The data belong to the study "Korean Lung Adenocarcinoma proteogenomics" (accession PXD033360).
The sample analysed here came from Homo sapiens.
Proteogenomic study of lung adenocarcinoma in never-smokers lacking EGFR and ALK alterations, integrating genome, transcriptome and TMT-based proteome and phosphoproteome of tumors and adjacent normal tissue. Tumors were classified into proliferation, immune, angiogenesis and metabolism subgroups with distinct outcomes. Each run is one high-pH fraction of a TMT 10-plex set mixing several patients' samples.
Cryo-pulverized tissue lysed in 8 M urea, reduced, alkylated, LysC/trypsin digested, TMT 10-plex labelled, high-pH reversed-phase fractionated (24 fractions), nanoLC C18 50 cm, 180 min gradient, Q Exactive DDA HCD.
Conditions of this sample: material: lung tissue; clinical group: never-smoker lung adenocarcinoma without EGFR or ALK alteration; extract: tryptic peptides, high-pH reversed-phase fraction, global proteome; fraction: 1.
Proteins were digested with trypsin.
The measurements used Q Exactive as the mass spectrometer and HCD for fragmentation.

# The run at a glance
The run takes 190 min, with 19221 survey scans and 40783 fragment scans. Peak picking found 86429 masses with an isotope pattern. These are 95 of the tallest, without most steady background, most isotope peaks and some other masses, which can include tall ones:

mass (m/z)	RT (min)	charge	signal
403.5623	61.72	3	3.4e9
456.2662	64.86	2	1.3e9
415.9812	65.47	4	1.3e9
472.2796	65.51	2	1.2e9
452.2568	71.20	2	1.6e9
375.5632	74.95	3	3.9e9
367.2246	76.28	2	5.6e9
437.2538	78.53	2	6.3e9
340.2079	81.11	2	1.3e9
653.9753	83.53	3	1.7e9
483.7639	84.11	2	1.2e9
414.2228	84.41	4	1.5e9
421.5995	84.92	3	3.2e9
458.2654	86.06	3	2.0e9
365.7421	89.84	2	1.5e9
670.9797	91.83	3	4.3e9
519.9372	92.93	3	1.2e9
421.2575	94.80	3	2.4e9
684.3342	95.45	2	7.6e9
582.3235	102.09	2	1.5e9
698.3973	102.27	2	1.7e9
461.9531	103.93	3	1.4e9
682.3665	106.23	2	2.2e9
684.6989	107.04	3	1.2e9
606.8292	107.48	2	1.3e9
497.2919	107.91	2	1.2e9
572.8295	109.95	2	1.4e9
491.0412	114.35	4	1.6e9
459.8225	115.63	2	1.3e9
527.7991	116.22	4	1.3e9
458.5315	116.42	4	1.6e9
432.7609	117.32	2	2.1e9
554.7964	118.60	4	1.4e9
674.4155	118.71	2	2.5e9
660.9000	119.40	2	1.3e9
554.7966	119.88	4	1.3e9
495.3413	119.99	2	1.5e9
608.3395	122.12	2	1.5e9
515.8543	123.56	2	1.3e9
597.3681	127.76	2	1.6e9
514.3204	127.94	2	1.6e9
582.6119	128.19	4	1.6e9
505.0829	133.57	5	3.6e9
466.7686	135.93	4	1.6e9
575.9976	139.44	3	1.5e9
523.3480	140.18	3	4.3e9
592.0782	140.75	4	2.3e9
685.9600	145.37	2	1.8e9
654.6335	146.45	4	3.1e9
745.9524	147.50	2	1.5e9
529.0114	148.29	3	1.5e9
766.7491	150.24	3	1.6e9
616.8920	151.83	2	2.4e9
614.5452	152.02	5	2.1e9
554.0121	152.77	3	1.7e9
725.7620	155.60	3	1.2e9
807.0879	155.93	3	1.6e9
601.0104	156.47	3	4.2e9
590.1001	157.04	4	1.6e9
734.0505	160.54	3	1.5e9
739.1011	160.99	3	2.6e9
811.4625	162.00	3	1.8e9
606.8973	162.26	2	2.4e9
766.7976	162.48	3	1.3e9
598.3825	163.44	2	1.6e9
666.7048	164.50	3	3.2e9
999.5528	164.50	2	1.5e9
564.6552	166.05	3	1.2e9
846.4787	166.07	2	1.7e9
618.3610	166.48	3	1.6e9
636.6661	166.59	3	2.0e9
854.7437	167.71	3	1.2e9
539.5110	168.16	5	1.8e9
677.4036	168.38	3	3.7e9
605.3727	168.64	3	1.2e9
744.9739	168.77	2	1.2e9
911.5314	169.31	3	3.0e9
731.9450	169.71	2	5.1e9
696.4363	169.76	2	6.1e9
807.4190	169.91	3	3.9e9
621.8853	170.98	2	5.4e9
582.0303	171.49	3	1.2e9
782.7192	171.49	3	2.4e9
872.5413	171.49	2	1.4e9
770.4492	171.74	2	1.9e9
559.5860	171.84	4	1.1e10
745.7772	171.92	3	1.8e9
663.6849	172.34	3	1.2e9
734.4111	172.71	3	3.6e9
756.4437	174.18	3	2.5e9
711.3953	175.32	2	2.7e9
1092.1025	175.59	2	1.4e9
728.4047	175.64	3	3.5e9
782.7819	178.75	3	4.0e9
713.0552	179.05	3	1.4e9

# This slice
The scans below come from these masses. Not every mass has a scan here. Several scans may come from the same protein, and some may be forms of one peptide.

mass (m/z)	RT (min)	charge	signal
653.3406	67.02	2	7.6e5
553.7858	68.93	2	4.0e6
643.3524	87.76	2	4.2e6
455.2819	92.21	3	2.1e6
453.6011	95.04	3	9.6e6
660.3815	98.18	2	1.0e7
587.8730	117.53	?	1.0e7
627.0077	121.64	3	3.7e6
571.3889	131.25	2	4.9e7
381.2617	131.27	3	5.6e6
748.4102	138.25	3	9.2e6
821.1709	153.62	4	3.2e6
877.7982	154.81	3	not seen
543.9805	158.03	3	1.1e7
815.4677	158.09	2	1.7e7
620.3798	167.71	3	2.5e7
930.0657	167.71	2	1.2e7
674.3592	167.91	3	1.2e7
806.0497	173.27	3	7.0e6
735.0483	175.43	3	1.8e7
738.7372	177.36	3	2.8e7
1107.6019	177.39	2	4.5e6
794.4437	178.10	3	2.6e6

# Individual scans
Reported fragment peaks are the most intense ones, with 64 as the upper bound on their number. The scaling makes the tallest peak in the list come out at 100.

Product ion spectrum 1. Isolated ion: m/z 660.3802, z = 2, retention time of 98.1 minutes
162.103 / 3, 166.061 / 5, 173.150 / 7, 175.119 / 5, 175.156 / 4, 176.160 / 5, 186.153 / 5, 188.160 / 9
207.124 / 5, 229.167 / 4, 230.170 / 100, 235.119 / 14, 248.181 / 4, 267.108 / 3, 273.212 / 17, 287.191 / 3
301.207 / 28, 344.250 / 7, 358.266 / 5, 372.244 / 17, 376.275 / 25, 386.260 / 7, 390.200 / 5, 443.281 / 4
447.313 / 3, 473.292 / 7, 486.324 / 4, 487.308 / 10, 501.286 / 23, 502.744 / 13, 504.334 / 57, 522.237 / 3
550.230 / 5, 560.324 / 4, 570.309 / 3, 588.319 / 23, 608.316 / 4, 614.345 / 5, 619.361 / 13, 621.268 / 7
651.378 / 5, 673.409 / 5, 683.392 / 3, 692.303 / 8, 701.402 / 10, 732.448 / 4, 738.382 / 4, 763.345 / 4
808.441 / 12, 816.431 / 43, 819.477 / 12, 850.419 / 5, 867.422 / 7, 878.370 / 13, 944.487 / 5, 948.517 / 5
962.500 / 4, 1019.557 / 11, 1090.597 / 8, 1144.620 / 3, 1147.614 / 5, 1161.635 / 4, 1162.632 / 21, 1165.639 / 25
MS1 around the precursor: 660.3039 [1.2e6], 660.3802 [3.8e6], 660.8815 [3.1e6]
Proposed peptide: [+229.1629]-AAESIDQK[+229.1629] (99%)
Fragment ions:
  376.275 y1
  504.334 y2
  619.361 y3
  732.448 y4
  819.477 y5
  948.517 y6
  1019.557 y7
  301.207 b1
  372.244 b2
  501.286 b3
  588.319 b4
  701.402 b5
  816.431 b6
  944.487 b7
  358.266 y1-18
  486.324 y2-18
  487.308 y2-17
  570.309 b4-18
  683.392 b5-18
  273.212 a1
  344.250 a2
  473.292 a3
  560.324 a4
  673.409 a5
  651.378 p-18^2
  230.170 intact tag

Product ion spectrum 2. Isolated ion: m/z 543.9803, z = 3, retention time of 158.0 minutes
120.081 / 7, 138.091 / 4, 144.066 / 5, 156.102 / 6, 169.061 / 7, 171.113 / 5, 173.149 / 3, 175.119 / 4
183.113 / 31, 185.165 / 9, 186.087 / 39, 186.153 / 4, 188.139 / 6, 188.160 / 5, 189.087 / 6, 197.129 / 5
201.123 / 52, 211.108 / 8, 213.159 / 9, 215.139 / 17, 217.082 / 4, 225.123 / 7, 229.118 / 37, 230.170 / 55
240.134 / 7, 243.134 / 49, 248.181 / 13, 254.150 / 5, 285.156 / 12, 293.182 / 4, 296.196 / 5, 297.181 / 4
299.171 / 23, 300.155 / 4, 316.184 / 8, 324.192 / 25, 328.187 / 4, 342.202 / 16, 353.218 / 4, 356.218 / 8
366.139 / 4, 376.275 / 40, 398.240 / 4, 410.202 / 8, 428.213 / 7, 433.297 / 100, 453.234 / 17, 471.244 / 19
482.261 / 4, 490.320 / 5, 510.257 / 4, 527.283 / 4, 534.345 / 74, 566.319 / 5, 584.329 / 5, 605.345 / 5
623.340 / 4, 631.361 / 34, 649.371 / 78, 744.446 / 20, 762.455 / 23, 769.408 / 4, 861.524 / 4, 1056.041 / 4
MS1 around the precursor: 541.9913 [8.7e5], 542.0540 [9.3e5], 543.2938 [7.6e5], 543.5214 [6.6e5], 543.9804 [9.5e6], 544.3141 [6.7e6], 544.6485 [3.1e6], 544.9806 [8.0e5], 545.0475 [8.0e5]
Proposed peptide: EVLELGQVLDTGK[+229.1629] (99%)
Fragment ions:
  376.275 y1
  433.297 y2
  534.345 y3
  649.371 y4
  762.455 y5
  861.524 y6
  229.118 b2
  342.202 b3
  471.244 b4
  584.329 b5
  769.408 b7
  631.361 y4-18
  316.184 y4-18^2
  744.446 y5-18
  211.108 b2-18
  324.192 b3-18
  453.234 b4-18
  566.319 b5-18
  623.340 b6-18
  201.123 a2
  171.113 internal-LG
  185.165 internal-VL-28
  186.087 internal-GQ
  189.087 internal-DT-28
  213.159 internal-VL
  215.139 internal-LE-28
  217.082 internal-DT
  225.123 internal-LE-18
  243.134 internal-LE
  285.156 internal-GQV
  299.171 internal-LGQ
  300.155 internal-ELG
  328.187 internal-VLD
  356.218 internal-LEL
  398.240 internal-LGQV
  428.213 internal-ELGQ
  230.170 intact tag

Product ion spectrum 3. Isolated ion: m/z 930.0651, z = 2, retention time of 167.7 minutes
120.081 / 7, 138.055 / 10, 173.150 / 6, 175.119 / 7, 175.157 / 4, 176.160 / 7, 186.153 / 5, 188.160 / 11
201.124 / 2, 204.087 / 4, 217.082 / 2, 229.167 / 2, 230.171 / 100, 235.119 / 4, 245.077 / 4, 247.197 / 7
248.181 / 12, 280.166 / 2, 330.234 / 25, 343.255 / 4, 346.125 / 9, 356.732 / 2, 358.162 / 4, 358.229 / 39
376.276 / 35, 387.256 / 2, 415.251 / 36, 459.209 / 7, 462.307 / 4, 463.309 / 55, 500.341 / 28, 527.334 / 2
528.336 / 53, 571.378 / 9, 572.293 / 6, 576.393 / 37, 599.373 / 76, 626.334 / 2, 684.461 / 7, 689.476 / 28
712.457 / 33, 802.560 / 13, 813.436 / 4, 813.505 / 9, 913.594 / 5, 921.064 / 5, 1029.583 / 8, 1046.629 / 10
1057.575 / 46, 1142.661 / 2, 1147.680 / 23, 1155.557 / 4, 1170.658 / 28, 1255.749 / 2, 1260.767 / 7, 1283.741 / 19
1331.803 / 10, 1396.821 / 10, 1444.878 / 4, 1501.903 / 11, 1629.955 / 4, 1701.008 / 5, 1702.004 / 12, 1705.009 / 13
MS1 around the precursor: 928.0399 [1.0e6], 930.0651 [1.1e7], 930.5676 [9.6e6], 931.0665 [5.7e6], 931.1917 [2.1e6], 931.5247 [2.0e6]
Proposed peptide: [+229.1629]-QGLAITDEILLSK[+229.1629] (99%)
Fragment ions:
  376.276 y1
  463.309 y2
  576.393 y3
  689.476 y4
  802.560 y5
  1046.629 y7
  1147.680 y8
  1260.767 y9
  1331.803 y10
  1444.878 y11
  1501.903 y12
  358.229 b1
  415.251 b2
  528.336 b3
  599.373 b4
  712.457 b5
  813.505 b6
  1057.575 b8
  1170.658 b9
  1283.741 b10
  1396.821 b11
  913.594 y6-18
  330.234 a1
  387.256 a2
  500.341 a3
  571.378 a4
  684.461 a5
  1029.583 a8
  1142.661 a9
  1255.749 a10
  921.064 p-18^2
  201.124 internal-LS
  217.082 internal-TD
  245.077 internal-DE
  346.125 internal-TDE
  358.162 internal-DEI
  459.209 internal-ITDE
  230.171 intact tag

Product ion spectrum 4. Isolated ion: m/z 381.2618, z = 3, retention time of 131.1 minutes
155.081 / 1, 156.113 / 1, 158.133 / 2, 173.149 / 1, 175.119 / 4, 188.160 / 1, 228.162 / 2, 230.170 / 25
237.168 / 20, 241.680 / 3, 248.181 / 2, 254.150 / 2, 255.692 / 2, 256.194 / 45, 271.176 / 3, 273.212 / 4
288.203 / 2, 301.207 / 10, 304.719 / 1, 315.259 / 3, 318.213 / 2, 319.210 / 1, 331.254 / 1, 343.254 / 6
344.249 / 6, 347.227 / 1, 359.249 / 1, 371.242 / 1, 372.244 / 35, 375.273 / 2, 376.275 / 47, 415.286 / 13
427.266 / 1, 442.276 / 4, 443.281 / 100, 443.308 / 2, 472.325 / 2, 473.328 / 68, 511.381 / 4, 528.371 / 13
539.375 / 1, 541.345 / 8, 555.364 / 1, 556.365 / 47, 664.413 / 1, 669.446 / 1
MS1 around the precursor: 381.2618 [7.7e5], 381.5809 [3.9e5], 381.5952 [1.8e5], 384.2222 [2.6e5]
Proposed peptide: [+229.1629]-AAALLPK[+229.1629] (99%)
Fragment ions:
  376.275 y1
  473.328 y2
  237.168 y2^2
  301.207 b1
  372.244 b2
  443.281 b3
  556.365 b4
  669.446 b5
  359.249 y1-17
  273.212 a1
  344.249 a2
  415.286 a3
  528.371 a4
  230.170 intact tag

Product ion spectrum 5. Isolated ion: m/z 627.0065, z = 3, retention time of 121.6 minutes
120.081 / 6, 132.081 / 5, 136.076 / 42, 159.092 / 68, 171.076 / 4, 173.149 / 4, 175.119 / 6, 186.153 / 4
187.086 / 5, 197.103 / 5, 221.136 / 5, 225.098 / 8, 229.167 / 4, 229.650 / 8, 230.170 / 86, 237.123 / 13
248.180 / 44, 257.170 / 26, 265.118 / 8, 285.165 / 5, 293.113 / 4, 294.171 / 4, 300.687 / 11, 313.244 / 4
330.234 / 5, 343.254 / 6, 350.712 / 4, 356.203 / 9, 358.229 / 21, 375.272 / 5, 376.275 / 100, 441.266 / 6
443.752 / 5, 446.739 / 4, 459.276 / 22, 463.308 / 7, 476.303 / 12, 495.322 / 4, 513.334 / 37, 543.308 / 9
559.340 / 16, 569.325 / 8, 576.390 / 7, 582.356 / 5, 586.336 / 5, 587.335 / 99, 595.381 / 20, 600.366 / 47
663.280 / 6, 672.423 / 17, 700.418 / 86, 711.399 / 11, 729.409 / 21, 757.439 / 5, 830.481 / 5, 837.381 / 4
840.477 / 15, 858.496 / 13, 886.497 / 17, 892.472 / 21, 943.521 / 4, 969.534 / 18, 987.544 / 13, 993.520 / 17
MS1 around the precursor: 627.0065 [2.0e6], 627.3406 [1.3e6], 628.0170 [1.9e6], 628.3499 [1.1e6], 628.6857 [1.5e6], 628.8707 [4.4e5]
Proposed peptide: [+229.1629]-QTQLWTYESHK[+229.1629] (99%)
Fragment ions:
  376.275 y1
  513.334 y2
  257.170 y2^2
  600.366 y3
  300.687 y3^2
  729.409 y4
  892.472 y5
  446.739 y5^2
  993.520 y6
  358.229 b1
  459.276 b2
  587.335 b3
  700.418 b4
  886.497 b5
  987.544 b6
  495.322 y2-18
  582.356 y3-18
  711.399 y4-18
  356.203 y4-18^2
  441.266 b2-18
  569.325 b3-18
  969.534 b6-18
  330.234 a1
  559.340 a3
  672.423 a4
  197.103 internal-SH-28
  225.098 internal-SH
  237.123 internal-TY-28
  265.118 internal-TY
  293.113 internal-YE
  136.076 immonium Y
  159.092 immonium W
  230.170 intact tag

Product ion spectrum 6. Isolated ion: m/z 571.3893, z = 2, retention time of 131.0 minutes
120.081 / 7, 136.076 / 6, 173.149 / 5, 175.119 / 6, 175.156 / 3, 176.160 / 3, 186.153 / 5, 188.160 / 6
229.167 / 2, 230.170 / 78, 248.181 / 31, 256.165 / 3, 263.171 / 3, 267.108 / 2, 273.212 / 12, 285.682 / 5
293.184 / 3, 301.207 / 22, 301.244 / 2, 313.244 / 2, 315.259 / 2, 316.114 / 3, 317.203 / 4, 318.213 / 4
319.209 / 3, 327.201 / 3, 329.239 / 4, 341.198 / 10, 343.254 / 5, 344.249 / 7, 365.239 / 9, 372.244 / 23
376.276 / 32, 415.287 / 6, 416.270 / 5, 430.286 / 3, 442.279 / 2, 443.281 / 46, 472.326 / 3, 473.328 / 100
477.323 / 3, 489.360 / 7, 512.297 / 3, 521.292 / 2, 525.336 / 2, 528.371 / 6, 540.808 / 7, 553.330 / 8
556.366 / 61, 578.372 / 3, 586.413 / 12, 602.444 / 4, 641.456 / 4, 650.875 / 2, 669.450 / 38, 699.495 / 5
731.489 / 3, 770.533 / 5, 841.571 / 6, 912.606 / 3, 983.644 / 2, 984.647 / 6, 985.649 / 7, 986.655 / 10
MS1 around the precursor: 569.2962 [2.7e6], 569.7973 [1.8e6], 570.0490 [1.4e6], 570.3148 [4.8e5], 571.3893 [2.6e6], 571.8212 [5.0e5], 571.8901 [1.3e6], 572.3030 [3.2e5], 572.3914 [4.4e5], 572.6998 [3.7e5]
The same neutral mass as scan 4, at another charge and at about the same time. The peaks in common include scan 4's b1, b2, b3, b4, b5, y1 and y2.
Proposed peptide: [+229.1629]-AAALLPK[+229.1629] (99%)
Fragment ions:
  376.276 y1
  473.328 y2
  586.413 y3
  699.495 y4
  770.533 y5
  841.571 y6
  301.207 b1
  372.244 b2
  443.281 b3
  556.366 b4
  669.450 b5
  273.212 a1
  344.249 a2
  415.287 a3
  528.371 a4
  641.456 a5
  256.165 internal-AAL
  230.170 intact tag

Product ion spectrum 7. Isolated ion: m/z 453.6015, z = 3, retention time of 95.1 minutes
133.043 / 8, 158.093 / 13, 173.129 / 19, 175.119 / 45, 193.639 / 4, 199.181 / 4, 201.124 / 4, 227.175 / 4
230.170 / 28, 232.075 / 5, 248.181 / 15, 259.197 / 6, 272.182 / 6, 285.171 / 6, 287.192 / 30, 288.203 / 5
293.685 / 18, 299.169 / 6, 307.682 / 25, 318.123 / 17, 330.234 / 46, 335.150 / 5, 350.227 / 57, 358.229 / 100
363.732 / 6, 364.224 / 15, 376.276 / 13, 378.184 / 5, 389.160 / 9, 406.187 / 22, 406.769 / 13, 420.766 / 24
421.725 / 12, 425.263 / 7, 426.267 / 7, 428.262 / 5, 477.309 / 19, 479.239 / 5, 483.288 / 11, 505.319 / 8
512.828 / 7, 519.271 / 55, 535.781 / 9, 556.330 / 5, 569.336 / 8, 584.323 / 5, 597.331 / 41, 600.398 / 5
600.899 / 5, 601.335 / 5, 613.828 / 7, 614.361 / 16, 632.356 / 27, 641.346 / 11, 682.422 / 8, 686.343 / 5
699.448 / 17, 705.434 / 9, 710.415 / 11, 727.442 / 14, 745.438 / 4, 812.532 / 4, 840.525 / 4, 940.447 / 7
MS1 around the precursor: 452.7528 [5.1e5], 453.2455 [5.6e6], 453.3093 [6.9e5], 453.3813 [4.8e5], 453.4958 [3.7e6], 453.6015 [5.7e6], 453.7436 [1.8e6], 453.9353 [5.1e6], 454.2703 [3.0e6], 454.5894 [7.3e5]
Proposed peptide: [+229.1629]-RGGNIILAC[+57.0215]R (99%)
Fragment ions:
  175.119 y1
  335.150 y2
  406.187 y3
  519.271 y4
  632.356 y5
  745.438 y6
  193.639 b1^2
  614.361 b4
  307.682 b4^2
  727.442 b5
  364.224 b5^2
  840.525 b6
  420.766 b6^2
  477.309 b7^2
  512.828 b8^2
  158.093 y1-17
  318.123 y2-17
  389.160 y3-17
  426.267 b2-17
  483.288 b3-17
  597.331 b4-17
  299.169 b4-17^2
  710.415 b5-17
  699.448 a5
  812.532 a6
  199.181 internal-II-28
  227.175 internal-II
  232.075 internal-AC[+57.0215]
  133.043 immonium C(cam)
  230.170 intact tag

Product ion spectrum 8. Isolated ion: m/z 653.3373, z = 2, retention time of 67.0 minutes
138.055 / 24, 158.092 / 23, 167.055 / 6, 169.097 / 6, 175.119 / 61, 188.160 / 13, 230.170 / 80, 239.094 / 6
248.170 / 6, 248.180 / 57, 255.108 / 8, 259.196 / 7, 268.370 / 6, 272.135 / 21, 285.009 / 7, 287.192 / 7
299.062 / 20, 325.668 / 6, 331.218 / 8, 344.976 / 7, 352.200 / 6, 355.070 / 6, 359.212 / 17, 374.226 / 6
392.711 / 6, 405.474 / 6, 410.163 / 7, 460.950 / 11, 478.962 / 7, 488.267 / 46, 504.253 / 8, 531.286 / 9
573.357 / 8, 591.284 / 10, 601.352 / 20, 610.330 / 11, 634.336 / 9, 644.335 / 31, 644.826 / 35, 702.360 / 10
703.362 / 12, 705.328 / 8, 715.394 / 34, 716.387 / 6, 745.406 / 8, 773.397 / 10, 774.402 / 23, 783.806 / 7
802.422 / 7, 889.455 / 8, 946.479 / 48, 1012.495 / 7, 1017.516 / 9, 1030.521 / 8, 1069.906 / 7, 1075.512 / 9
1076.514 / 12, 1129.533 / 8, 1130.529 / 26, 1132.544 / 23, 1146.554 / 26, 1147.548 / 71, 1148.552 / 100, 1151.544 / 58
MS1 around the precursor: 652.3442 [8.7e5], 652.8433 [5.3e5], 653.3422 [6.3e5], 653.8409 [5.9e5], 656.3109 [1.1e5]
Proposed peptide: [+229.1629]-GSNLNSSGANR (99%)
Fragment ions:
  175.119 y1
  504.253 y5
  591.284 y6
  705.328 y7
  287.192 b1
  374.226 b2
  488.267 b3
  601.352 b4
  715.394 b5
  802.422 b6
  889.455 b7
  946.479 b8
  1017.516 b9
  158.092 y1-17
  272.135 y2-17
  259.196 a1
  573.357 a4
  644.335 p-18^2
  644.826 p-17^2
  230.170 intact tag

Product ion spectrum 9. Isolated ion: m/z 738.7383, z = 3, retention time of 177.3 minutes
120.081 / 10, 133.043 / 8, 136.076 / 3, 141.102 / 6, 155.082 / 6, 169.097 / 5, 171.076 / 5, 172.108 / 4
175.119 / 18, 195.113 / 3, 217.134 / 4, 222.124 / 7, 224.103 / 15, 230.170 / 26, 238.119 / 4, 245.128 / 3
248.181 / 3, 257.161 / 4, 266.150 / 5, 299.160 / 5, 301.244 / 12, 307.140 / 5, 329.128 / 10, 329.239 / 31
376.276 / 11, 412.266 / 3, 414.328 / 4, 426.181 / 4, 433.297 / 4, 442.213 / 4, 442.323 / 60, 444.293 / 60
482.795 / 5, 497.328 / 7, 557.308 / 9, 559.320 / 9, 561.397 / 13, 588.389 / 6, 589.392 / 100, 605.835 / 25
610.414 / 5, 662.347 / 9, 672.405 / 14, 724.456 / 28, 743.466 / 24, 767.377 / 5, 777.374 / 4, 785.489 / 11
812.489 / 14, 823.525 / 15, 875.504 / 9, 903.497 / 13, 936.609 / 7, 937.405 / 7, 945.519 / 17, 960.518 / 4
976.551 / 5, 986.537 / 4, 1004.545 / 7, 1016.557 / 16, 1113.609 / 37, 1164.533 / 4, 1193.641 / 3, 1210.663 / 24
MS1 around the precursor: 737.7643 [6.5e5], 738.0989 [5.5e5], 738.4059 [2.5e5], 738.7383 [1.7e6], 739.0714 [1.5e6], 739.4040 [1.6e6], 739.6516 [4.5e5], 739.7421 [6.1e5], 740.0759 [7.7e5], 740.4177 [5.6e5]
Proposed peptide: [+229.1629]-VLFPGC[+57.0215]TPPAC[+57.0215]LLDGLVR (99%)
Fragment ions:
  175.119 y1
  444.293 y4
  559.320 y5
  672.405 y6
  785.489 y7
  945.519 y8
  1016.557 y9
  1113.609 y10
  557.308 y10^2
  1210.663 y11
  605.835 y11^2
  329.239 b1
  442.323 b2
  589.392 b3
  743.466 b5
  903.497 b6
  1004.545 b7
  257.161 y2-17
  1193.641 y11-17
  986.537 b7-18
  301.244 a1
  414.328 a2
  561.397 a3
  875.504 a6
  976.551 a7
  141.102 internal-PA-28
  155.082 internal-PG
  169.097 internal-PA
  195.113 internal-PP
  217.134 internal-FP-28
  245.128 internal-FP
  266.150 internal-PPA
  329.128 internal-PAC[+57.0215]
  426.181 internal-PPAC[+57.0215]
  442.213 internal-PAC[+57.0215]L
  120.081 immonium F
  133.043 immonium C(cam)
  230.170 intact tag

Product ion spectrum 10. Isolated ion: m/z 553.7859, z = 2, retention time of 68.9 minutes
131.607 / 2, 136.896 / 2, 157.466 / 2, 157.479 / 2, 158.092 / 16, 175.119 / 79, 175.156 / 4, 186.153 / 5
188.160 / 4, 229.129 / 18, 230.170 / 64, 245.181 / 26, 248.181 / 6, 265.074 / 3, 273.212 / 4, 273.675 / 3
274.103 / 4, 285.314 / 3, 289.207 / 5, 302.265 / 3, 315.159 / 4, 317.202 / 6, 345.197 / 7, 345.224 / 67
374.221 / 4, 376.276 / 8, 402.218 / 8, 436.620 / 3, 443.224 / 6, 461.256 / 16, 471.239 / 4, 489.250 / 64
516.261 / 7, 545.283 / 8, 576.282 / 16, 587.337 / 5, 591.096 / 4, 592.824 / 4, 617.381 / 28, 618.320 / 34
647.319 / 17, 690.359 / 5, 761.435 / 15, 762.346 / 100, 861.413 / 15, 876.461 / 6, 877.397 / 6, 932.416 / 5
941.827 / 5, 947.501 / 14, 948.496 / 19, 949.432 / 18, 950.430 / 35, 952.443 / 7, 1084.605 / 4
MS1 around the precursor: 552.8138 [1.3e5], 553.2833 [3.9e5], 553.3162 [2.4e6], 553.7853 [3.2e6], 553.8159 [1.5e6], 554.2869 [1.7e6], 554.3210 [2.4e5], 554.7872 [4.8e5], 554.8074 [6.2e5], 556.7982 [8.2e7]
Proposed peptide: [+229.1629]-SGDSADVAR (99%)
Fragment ions:
  175.119 y1
  345.224 y3
  618.320 y6
  317.202 b1
  374.221 b2
  489.250 b3
  576.282 b4
  647.319 b5
  762.346 b6
  861.413 b7
  158.092 y1-17
  229.129 y2-17
  443.224 y4-17
  471.239 b3-18
  289.207 a1
  461.256 a3
  274.103 internal-DSA
  230.170 intact tag

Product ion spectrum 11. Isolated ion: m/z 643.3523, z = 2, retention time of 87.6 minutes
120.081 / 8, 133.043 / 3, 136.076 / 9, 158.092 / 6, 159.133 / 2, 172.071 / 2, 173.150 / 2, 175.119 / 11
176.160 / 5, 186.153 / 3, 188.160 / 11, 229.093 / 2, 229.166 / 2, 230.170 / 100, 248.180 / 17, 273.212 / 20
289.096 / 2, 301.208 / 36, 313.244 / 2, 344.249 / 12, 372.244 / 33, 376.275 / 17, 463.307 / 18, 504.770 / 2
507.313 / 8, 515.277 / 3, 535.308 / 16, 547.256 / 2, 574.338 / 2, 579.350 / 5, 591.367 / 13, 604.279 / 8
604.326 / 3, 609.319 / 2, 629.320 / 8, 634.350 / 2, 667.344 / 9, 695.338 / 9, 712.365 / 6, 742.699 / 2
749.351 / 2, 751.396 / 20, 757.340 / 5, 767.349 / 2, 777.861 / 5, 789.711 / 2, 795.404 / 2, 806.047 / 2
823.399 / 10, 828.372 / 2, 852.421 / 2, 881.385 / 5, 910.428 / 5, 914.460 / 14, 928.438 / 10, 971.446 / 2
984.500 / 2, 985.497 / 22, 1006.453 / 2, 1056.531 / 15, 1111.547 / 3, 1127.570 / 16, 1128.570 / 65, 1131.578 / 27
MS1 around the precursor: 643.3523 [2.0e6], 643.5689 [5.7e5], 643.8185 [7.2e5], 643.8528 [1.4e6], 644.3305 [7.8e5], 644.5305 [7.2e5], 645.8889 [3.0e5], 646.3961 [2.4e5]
Proposed peptide: [+229.1629]-AAYC[+57.0215]QSK[+229.1629] (99%)
Fragment ions:
  376.275 y1
  463.307 y2
  591.367 y3
  751.396 y4
  914.460 y5
  985.497 y6
  301.208 b1
  372.244 b2
  535.308 b3
  695.338 b4
  823.399 b5
  910.428 b6
  574.338 y3-17
  273.212 a1
  344.249 a2
  507.313 a3
  667.344 a4
  795.404 a5
  634.350 p-18^2
  289.096 internal-C[+57.0215]Q
  133.043 immonium C(cam)
  136.076 immonium Y
  230.170 intact tag

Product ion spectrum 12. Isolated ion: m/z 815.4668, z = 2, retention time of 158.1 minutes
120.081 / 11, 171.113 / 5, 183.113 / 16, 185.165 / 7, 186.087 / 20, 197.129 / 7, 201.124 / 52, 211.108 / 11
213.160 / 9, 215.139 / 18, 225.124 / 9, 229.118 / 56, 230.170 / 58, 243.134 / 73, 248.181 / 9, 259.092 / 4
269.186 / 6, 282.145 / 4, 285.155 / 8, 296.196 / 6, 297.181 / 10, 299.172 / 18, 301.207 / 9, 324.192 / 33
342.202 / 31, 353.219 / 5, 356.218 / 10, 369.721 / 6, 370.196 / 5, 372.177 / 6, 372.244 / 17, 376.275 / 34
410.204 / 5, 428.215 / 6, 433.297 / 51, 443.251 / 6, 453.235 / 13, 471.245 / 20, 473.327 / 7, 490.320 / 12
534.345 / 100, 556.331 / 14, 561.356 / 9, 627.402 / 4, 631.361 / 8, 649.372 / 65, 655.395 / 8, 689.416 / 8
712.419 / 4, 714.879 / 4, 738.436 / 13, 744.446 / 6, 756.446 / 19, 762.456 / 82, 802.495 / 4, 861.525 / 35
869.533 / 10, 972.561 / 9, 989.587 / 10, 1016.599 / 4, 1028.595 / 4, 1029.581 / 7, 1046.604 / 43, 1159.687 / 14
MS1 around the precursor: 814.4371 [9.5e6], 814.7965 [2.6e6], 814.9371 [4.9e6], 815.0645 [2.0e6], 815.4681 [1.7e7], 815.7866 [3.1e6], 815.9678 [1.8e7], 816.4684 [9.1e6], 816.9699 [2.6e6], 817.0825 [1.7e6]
The same neutral mass as scan 2, at another charge and at about the same time. The peaks in common include scan 2's b3, b4, y1, y2, y3, y4, y5 and y6.
Proposed peptide: EVLELGQVLDTGK[+229.1629] (99%)
Fragment ions:
  376.275 y1
  433.297 y2
  534.345 y3
  649.372 y4
  762.456 y5
  861.525 y6
  989.587 y7
  1046.604 y8
  1159.687 y9
  229.118 b2
  342.202 b3
  471.245 b4
  631.361 y4-18
  744.446 y5-18
  972.561 y7-17
  1028.595 y8-18
  1029.581 y8-17
  211.108 b2-18
  324.192 b3-18
  453.235 b4-18
  201.124 a2
  443.251 a4
  171.113 internal-LG
  185.165 internal-VL-28
  186.087 internal-GQ
  213.160 internal-VL
  215.139 internal-LE-28
  225.124 internal-LE-18
  243.134 internal-LE
  285.155 internal-GQV
  299.172 internal-LGQ
  356.218 internal-LEL
  428.215 internal-ELGQ
  230.170 intact tag

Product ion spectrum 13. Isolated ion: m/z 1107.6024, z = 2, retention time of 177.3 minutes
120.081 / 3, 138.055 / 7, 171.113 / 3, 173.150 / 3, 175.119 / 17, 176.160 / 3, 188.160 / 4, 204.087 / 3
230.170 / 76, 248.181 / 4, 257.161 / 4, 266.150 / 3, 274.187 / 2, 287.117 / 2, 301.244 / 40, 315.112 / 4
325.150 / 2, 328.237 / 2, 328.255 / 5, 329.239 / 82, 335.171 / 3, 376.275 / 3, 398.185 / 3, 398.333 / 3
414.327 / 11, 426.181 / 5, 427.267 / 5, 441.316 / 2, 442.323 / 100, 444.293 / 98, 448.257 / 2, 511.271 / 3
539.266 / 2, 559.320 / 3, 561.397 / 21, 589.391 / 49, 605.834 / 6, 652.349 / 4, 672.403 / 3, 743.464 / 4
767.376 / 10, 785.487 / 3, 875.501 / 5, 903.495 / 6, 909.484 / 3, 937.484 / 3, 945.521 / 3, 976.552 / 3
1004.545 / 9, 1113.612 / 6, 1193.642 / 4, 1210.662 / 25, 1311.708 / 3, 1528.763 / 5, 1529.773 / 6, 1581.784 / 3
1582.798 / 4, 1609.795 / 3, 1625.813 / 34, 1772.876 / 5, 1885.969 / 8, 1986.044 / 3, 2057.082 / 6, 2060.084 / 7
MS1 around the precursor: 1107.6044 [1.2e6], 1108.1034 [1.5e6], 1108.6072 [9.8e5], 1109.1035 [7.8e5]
Same neutral mass as scan 9, at another charge and at about the same time. The peaks in common include that scan's y4, y5, y6, y7, y8, y10, y11 and y11^2.
Proposed peptide: [+229.1629]-VLFPGC[+57.0215]TPPAC[+57.0215]LLDGLVR (99%)
Fragment ions:
  175.119 y1
  274.187 y2
  444.293 y4
  559.320 y5
  672.403 y6
  785.487 y7
  945.521 y8
  1113.612 y10
  1210.662 y11
  605.834 y11^2
  1311.708 y12
  1528.763 y14
  1625.813 y15
  1772.876 y16
  1885.969 y17
  329.239 b1
  442.323 b2
  589.391 b3
  743.464 b5
  903.495 b6
  1004.545 b7
  257.161 y2-17
  427.267 y4-17
  1193.642 y11-17
  301.244 a1
  414.327 a2
  561.397 a3
  875.501 a6
  976.552 a7
  171.113 internal-GL
  266.150 internal-PPA
  315.112 internal-PGC[+57.0215]
  426.181 internal-PPAC[+57.0215]
  539.266 internal-PPAC[+57.0215]L
  652.349 internal-PPAC[+57.0215]LL
  120.081 immonium F
  230.170 intact tag
  1529.773 y14 M+1

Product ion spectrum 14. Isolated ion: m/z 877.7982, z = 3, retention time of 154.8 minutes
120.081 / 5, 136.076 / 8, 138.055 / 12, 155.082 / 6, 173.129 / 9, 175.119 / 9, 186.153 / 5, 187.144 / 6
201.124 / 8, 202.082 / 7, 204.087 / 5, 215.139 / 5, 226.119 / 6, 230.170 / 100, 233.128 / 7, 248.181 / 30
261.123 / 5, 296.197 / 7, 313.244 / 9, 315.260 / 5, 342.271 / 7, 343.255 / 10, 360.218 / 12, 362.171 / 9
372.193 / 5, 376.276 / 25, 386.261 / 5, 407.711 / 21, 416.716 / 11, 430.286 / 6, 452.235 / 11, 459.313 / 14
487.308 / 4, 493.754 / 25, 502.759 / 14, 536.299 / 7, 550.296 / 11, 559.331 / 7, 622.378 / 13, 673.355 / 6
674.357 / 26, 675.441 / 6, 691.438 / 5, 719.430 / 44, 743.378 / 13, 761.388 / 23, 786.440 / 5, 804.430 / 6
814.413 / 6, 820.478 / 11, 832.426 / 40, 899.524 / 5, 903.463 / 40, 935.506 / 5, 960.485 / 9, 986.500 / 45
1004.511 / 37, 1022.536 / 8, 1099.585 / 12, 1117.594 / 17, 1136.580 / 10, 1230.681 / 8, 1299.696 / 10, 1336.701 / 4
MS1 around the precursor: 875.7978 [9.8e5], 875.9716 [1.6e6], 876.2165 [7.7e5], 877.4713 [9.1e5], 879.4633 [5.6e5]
Proposed peptide: [+229.1629]-LSEDSAATLLSINSDTPYM[+15.9949]K[+229.1629] as its M+1 isotope (85%); else [+229.1629]-LSEDSAATLLSINSDTP[+15.9949]YMK[+229.1629] as its M+1 isotope (5%)
Fragment ions for the first candidate:
  376.276 y1
  343.255 b1
  430.286 b2
  559.331 b3
  674.357 b4
  761.388 b5
  832.426 b6
  903.463 b7
  1004.511 b8
  1117.594 b9
  1230.681 b10
  459.313 y2-64
  622.378 y3-64
  719.430 y4-64
  820.478 y5-64
  935.506 y6-64
  1022.536 y7-64
  1136.580 y8-64
  1336.701 y10-64
  743.378 b5-18
  814.413 b6-18
  986.500 b8-18
  1099.585 b9-18
  1299.696 b11-18
  315.260 a1
  804.430 a6
  362.171 internal-TPY
  136.076 immonium Y
  230.170 intact tag

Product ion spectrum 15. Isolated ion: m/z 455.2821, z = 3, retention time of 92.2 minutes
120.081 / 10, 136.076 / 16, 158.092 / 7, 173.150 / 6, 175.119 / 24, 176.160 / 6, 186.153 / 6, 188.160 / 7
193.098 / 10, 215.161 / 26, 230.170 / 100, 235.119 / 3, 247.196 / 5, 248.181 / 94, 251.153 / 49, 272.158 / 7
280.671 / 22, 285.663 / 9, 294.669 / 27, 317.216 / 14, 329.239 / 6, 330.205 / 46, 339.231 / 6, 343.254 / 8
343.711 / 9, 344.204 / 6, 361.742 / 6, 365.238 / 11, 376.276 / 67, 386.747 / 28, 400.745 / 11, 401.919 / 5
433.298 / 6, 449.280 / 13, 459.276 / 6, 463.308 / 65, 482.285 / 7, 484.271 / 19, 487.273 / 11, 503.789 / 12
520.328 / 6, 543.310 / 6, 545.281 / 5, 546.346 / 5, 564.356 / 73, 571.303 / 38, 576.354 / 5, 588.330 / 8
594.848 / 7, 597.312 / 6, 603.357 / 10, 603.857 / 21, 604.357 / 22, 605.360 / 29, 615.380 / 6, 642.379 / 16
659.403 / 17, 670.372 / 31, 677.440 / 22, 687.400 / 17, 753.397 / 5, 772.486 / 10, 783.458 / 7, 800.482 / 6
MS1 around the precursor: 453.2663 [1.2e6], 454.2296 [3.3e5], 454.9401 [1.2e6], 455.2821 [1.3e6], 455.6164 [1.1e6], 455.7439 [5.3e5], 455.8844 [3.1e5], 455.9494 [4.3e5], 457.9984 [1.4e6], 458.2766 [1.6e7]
Proposed peptide: [+229.1629]-RDSVLTSK[+229.1629] (99%)
Fragment ions:
  376.276 y1
  463.308 y2
  564.356 y3
  677.440 y4
  251.153 b2^2
  588.330 b3
  294.669 b3^2
  687.400 b4
  344.204 b4^2
  800.482 b5
  400.745 b5^2
  546.346 y3-18
  484.271 b2-17
  571.303 b3-17
  285.663 b3-18^2
  670.372 b4-17
  783.458 b5-17
  659.403 a4
  772.486 a5
  449.280 p-18^3
  230.170 intact tag

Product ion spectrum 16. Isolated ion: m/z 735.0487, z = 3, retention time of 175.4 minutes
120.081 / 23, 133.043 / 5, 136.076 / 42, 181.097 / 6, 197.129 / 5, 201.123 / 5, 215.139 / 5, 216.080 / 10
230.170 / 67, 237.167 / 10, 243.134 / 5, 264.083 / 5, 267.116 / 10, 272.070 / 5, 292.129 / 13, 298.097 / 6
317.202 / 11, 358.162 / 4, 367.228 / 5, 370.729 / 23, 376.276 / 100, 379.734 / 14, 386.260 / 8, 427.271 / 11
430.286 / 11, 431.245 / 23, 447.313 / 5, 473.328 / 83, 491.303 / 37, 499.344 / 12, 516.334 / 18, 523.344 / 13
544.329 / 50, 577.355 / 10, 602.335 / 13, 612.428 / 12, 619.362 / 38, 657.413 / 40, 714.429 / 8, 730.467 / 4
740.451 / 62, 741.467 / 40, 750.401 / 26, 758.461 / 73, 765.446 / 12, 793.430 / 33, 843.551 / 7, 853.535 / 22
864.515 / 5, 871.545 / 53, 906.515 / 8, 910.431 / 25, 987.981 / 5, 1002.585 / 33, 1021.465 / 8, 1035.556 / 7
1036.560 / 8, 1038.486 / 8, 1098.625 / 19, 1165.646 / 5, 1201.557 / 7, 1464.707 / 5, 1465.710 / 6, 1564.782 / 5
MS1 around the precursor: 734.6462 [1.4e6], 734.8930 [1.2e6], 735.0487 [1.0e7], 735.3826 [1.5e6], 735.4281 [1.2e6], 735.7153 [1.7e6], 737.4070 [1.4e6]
Proposed peptide: [+229.1629]-SNILTLMYQC[+57.0215]MQDK[+229.1629] (99%)
Fragment ions:
  376.276 y1
  491.303 y2
  619.362 y3
  750.401 y4
  910.431 y5
  1038.486 y6
  1201.557 y7
  317.202 b1
  431.245 b2
  544.329 b3
  657.413 b4
  758.461 b5
  871.545 b6
  1002.585 b7
  1165.646 b8
  602.335 y3-17
  1021.465 y6-17
  740.451 b5-18
  853.535 b6-18
  516.334 a3
  730.467 a5
  843.551 a6
  197.129 internal-LT-18
  215.139 internal-LT
  292.129 internal-YQ
  133.043 immonium C(cam)
  136.076 immonium Y
  230.170 intact tag
Likely also present: [+229.1629]-GVLLEIEDLQVNQFK[+229.1629] [z=3] - b2 386.260, b3 499.344, y2 523.344, b4 612.428, b5 741.467, y4 765.446, y5 864.515, b8 1098.625

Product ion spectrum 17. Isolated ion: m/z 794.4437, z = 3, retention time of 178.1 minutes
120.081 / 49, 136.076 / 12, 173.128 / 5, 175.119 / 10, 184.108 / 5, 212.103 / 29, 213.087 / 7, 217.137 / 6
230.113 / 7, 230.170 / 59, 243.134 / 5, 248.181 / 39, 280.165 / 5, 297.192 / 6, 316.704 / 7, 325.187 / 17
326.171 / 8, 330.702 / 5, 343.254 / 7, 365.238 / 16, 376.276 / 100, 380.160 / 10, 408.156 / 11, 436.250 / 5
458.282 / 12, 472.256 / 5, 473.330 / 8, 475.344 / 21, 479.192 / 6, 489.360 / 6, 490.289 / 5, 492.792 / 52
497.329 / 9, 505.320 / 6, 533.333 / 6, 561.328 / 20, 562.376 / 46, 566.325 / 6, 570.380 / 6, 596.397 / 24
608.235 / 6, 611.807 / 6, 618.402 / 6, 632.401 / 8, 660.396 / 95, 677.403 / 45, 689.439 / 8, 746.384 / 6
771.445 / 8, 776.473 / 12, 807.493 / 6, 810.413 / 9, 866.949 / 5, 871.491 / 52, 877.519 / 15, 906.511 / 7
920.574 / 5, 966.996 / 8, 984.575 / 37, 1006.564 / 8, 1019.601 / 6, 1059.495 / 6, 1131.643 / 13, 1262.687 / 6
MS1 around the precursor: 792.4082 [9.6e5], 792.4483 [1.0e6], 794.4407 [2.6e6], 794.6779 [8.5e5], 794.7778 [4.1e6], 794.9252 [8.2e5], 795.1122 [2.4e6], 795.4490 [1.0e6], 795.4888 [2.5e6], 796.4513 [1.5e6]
Proposed peptide: [+229.1629]-LM[+15.9949]AVPNLFMLETVDSVK[+229.1629] (99%)
Fragment ions:
  376.276 y1
  475.344 y2
  562.376 y3
  677.403 y4
  776.473 y5
  877.519 y6
  1006.564 y7
  343.254 b1
  490.289 b2
  561.328 b3
  660.396 b4
  871.491 b6
  984.575 b7
  1131.643 b8
  1262.687 b9
  497.329 b3-64
  596.397 b4-64
  807.493 b6-64
  920.574 b7-64
  533.333 a3
  632.401 a4
  184.108 internal-PN-28
  212.103 internal-PN
  243.134 internal-LE
  325.187 internal-PNL
  472.256 internal-PNLF
  120.081 immonium F
  230.170 intact tag

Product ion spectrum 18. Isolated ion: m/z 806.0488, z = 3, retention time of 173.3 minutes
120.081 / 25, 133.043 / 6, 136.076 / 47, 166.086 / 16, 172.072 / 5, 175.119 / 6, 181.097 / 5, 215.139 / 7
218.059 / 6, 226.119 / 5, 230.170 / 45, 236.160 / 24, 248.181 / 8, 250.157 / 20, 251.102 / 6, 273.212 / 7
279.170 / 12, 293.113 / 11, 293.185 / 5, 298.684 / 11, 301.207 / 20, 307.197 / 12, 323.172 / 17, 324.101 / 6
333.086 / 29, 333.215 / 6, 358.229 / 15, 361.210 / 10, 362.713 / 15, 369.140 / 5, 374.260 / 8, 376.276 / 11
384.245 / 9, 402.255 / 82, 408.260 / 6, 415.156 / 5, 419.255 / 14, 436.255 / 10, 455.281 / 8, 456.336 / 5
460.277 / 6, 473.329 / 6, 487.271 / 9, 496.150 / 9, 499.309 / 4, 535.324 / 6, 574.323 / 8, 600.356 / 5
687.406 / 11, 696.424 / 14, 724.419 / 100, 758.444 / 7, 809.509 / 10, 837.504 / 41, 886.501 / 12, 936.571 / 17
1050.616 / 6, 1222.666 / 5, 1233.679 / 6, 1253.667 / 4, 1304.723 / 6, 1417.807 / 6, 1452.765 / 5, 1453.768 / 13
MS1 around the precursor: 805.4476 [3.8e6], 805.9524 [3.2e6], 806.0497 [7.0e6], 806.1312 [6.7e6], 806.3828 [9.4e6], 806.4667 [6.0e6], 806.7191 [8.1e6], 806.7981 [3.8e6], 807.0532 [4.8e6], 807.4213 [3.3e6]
Proposed peptide: [+229.1629]-ATPPQIVNGDQYC[+57.0215]GDYELF (99%)
Fragment ions:
  166.086 y1
  279.170 y2
  301.207 b1
  402.255 b2
  499.309 b3
  724.419 b5
  837.504 b6
  936.571 b7
  1050.616 b8
  1222.666 b10
  384.245 b2-18
  273.212 a1
  374.260 a2
  696.424 a5
  809.509 a6
  172.072 internal-NG
  218.059 internal-C[+57.0215]G
  226.119 internal-PQ
  293.113 internal-YE
  323.172 internal-PPQ
  324.101 internal-YC[+57.0215]
  333.086 internal-C[+57.0215]GD
  415.156 internal-NGDQ
  436.255 internal-PPQI
  496.150 internal-YC[+57.0215]GD
  535.324 internal-PPQIV
  120.081 immonium F
  133.043 immonium C(cam)
  136.076 immonium Y
  230.170 intact tag

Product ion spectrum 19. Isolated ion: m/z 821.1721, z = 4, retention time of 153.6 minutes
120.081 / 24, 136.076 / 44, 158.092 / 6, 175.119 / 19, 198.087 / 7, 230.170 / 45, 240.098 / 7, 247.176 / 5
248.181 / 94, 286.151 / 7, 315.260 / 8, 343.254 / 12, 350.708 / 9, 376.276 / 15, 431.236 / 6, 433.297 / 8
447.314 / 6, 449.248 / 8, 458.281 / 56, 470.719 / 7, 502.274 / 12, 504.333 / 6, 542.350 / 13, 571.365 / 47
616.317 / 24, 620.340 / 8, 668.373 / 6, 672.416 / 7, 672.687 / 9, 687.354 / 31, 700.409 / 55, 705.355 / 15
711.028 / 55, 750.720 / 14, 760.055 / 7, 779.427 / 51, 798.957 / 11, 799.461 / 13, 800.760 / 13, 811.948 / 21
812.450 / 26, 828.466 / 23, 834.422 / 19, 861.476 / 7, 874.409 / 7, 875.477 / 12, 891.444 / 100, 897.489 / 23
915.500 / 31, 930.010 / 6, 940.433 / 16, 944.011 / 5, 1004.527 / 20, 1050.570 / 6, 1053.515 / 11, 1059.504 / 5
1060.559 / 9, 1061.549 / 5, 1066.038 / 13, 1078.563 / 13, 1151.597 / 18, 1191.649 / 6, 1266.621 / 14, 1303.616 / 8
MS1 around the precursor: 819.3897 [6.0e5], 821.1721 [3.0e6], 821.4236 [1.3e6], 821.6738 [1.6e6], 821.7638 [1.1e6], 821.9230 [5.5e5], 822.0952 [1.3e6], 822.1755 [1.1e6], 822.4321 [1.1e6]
Proposed peptide: [+229.1629]-LLIDIELAYM[+15.9949]NTNHEDFIGFANAQQR (85%)
Fragment ions:
  175.119 y1
  431.236 y3
  502.274 y4
  616.317 y5
  687.354 y6
  834.422 y7
  891.444 y8
  1004.527 y9
  1151.597 y10
  1266.621 y11
  874.409 y15^2
  343.254 b1
  1066.038 b16^2
  158.092 y1-17
  286.151 y2-17
  315.260 a1
  120.081 immonium F
  136.076 immonium Y
  230.170 intact tag

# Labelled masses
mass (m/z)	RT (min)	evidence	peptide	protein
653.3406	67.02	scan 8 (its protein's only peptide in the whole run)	[+229.1629]-GSNLNSSGANR	UBN2 (rests on one peptide)
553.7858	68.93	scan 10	[+229.1629]-SGDSADVAR	DNMBP
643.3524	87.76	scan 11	[+229.1629]-AAYC[+57.0215]QSK[+229.1629]	RDH13
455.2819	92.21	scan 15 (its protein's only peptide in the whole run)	[+229.1629]-RDSVLTSK[+229.1629]	DNAJC8 (rests on one peptide)
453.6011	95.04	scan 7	[+229.1629]-RGGNIILAC[+57.0215]R	RDH13
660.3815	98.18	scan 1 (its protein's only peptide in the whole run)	[+229.1629]-AAESIDQK[+229.1629]	FNBP1 (rests on one peptide)
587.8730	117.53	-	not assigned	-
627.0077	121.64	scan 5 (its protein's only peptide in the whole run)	[+229.1629]-QTQLWTYESHK[+229.1629]	SLC25A40 (rests on one peptide)
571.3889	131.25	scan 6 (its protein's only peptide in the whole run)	[+229.1629]-AAALLPK[+229.1629]	NDST1 (rests on one peptide)
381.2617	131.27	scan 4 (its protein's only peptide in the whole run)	[+229.1629]-AAALLPK[+229.1629]	NDST1 (rests on one peptide)
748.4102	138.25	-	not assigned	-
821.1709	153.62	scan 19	[+229.1629]-LLIDIELAYM[+15.9949]NTNHEDFIGFANAQQR	DNM1
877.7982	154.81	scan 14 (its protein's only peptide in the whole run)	[+229.1629]-LSEDSAATLLSINSDTPYM[+15.9949]K[+229.1629] as its M+1 isotope (site uncertain)	MIOS (rests on one peptide)
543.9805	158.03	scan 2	EVLELGQVLDTGK[+229.1629]	CNPY4
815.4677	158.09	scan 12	EVLELGQVLDTGK[+229.1629]	CNPY4
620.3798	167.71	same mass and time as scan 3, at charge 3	[+229.1629]-QGLAITDEILLSK[+229.1629]	PAPOLA
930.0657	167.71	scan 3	[+229.1629]-QGLAITDEILLSK[+229.1629]	PAPOLA
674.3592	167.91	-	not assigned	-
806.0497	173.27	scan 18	[+229.1629]-ATPPQIVNGDQYC[+57.0215]GDYELF	SH3BGRL3
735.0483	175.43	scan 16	[+229.1629]-SNILTLMYQC[+57.0215]MQDK[+229.1629]	TNPO1
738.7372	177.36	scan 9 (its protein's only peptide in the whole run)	[+229.1629]-VLFPGC[+57.0215]TPPAC[+57.0215]LLDGLVR	MAP1S (rests on one peptide)
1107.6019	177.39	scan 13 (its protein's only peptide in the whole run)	[+229.1629]-VLFPGC[+57.0215]TPPAC[+57.0215]LLDGLVR	MAP1S (rests on one peptide)
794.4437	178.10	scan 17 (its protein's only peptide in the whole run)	[+229.1629]-LM[+15.9949]AVPNLFMLETVDSVK[+229.1629]	PLPBP (rests on one peptide)

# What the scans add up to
- Scans 7 and 11: 2 peptides of Retinol dehydrogenase 13 (RDH13, Q8NBN7). These scans cover residues 61-70 and 198-204 of its 331 residues.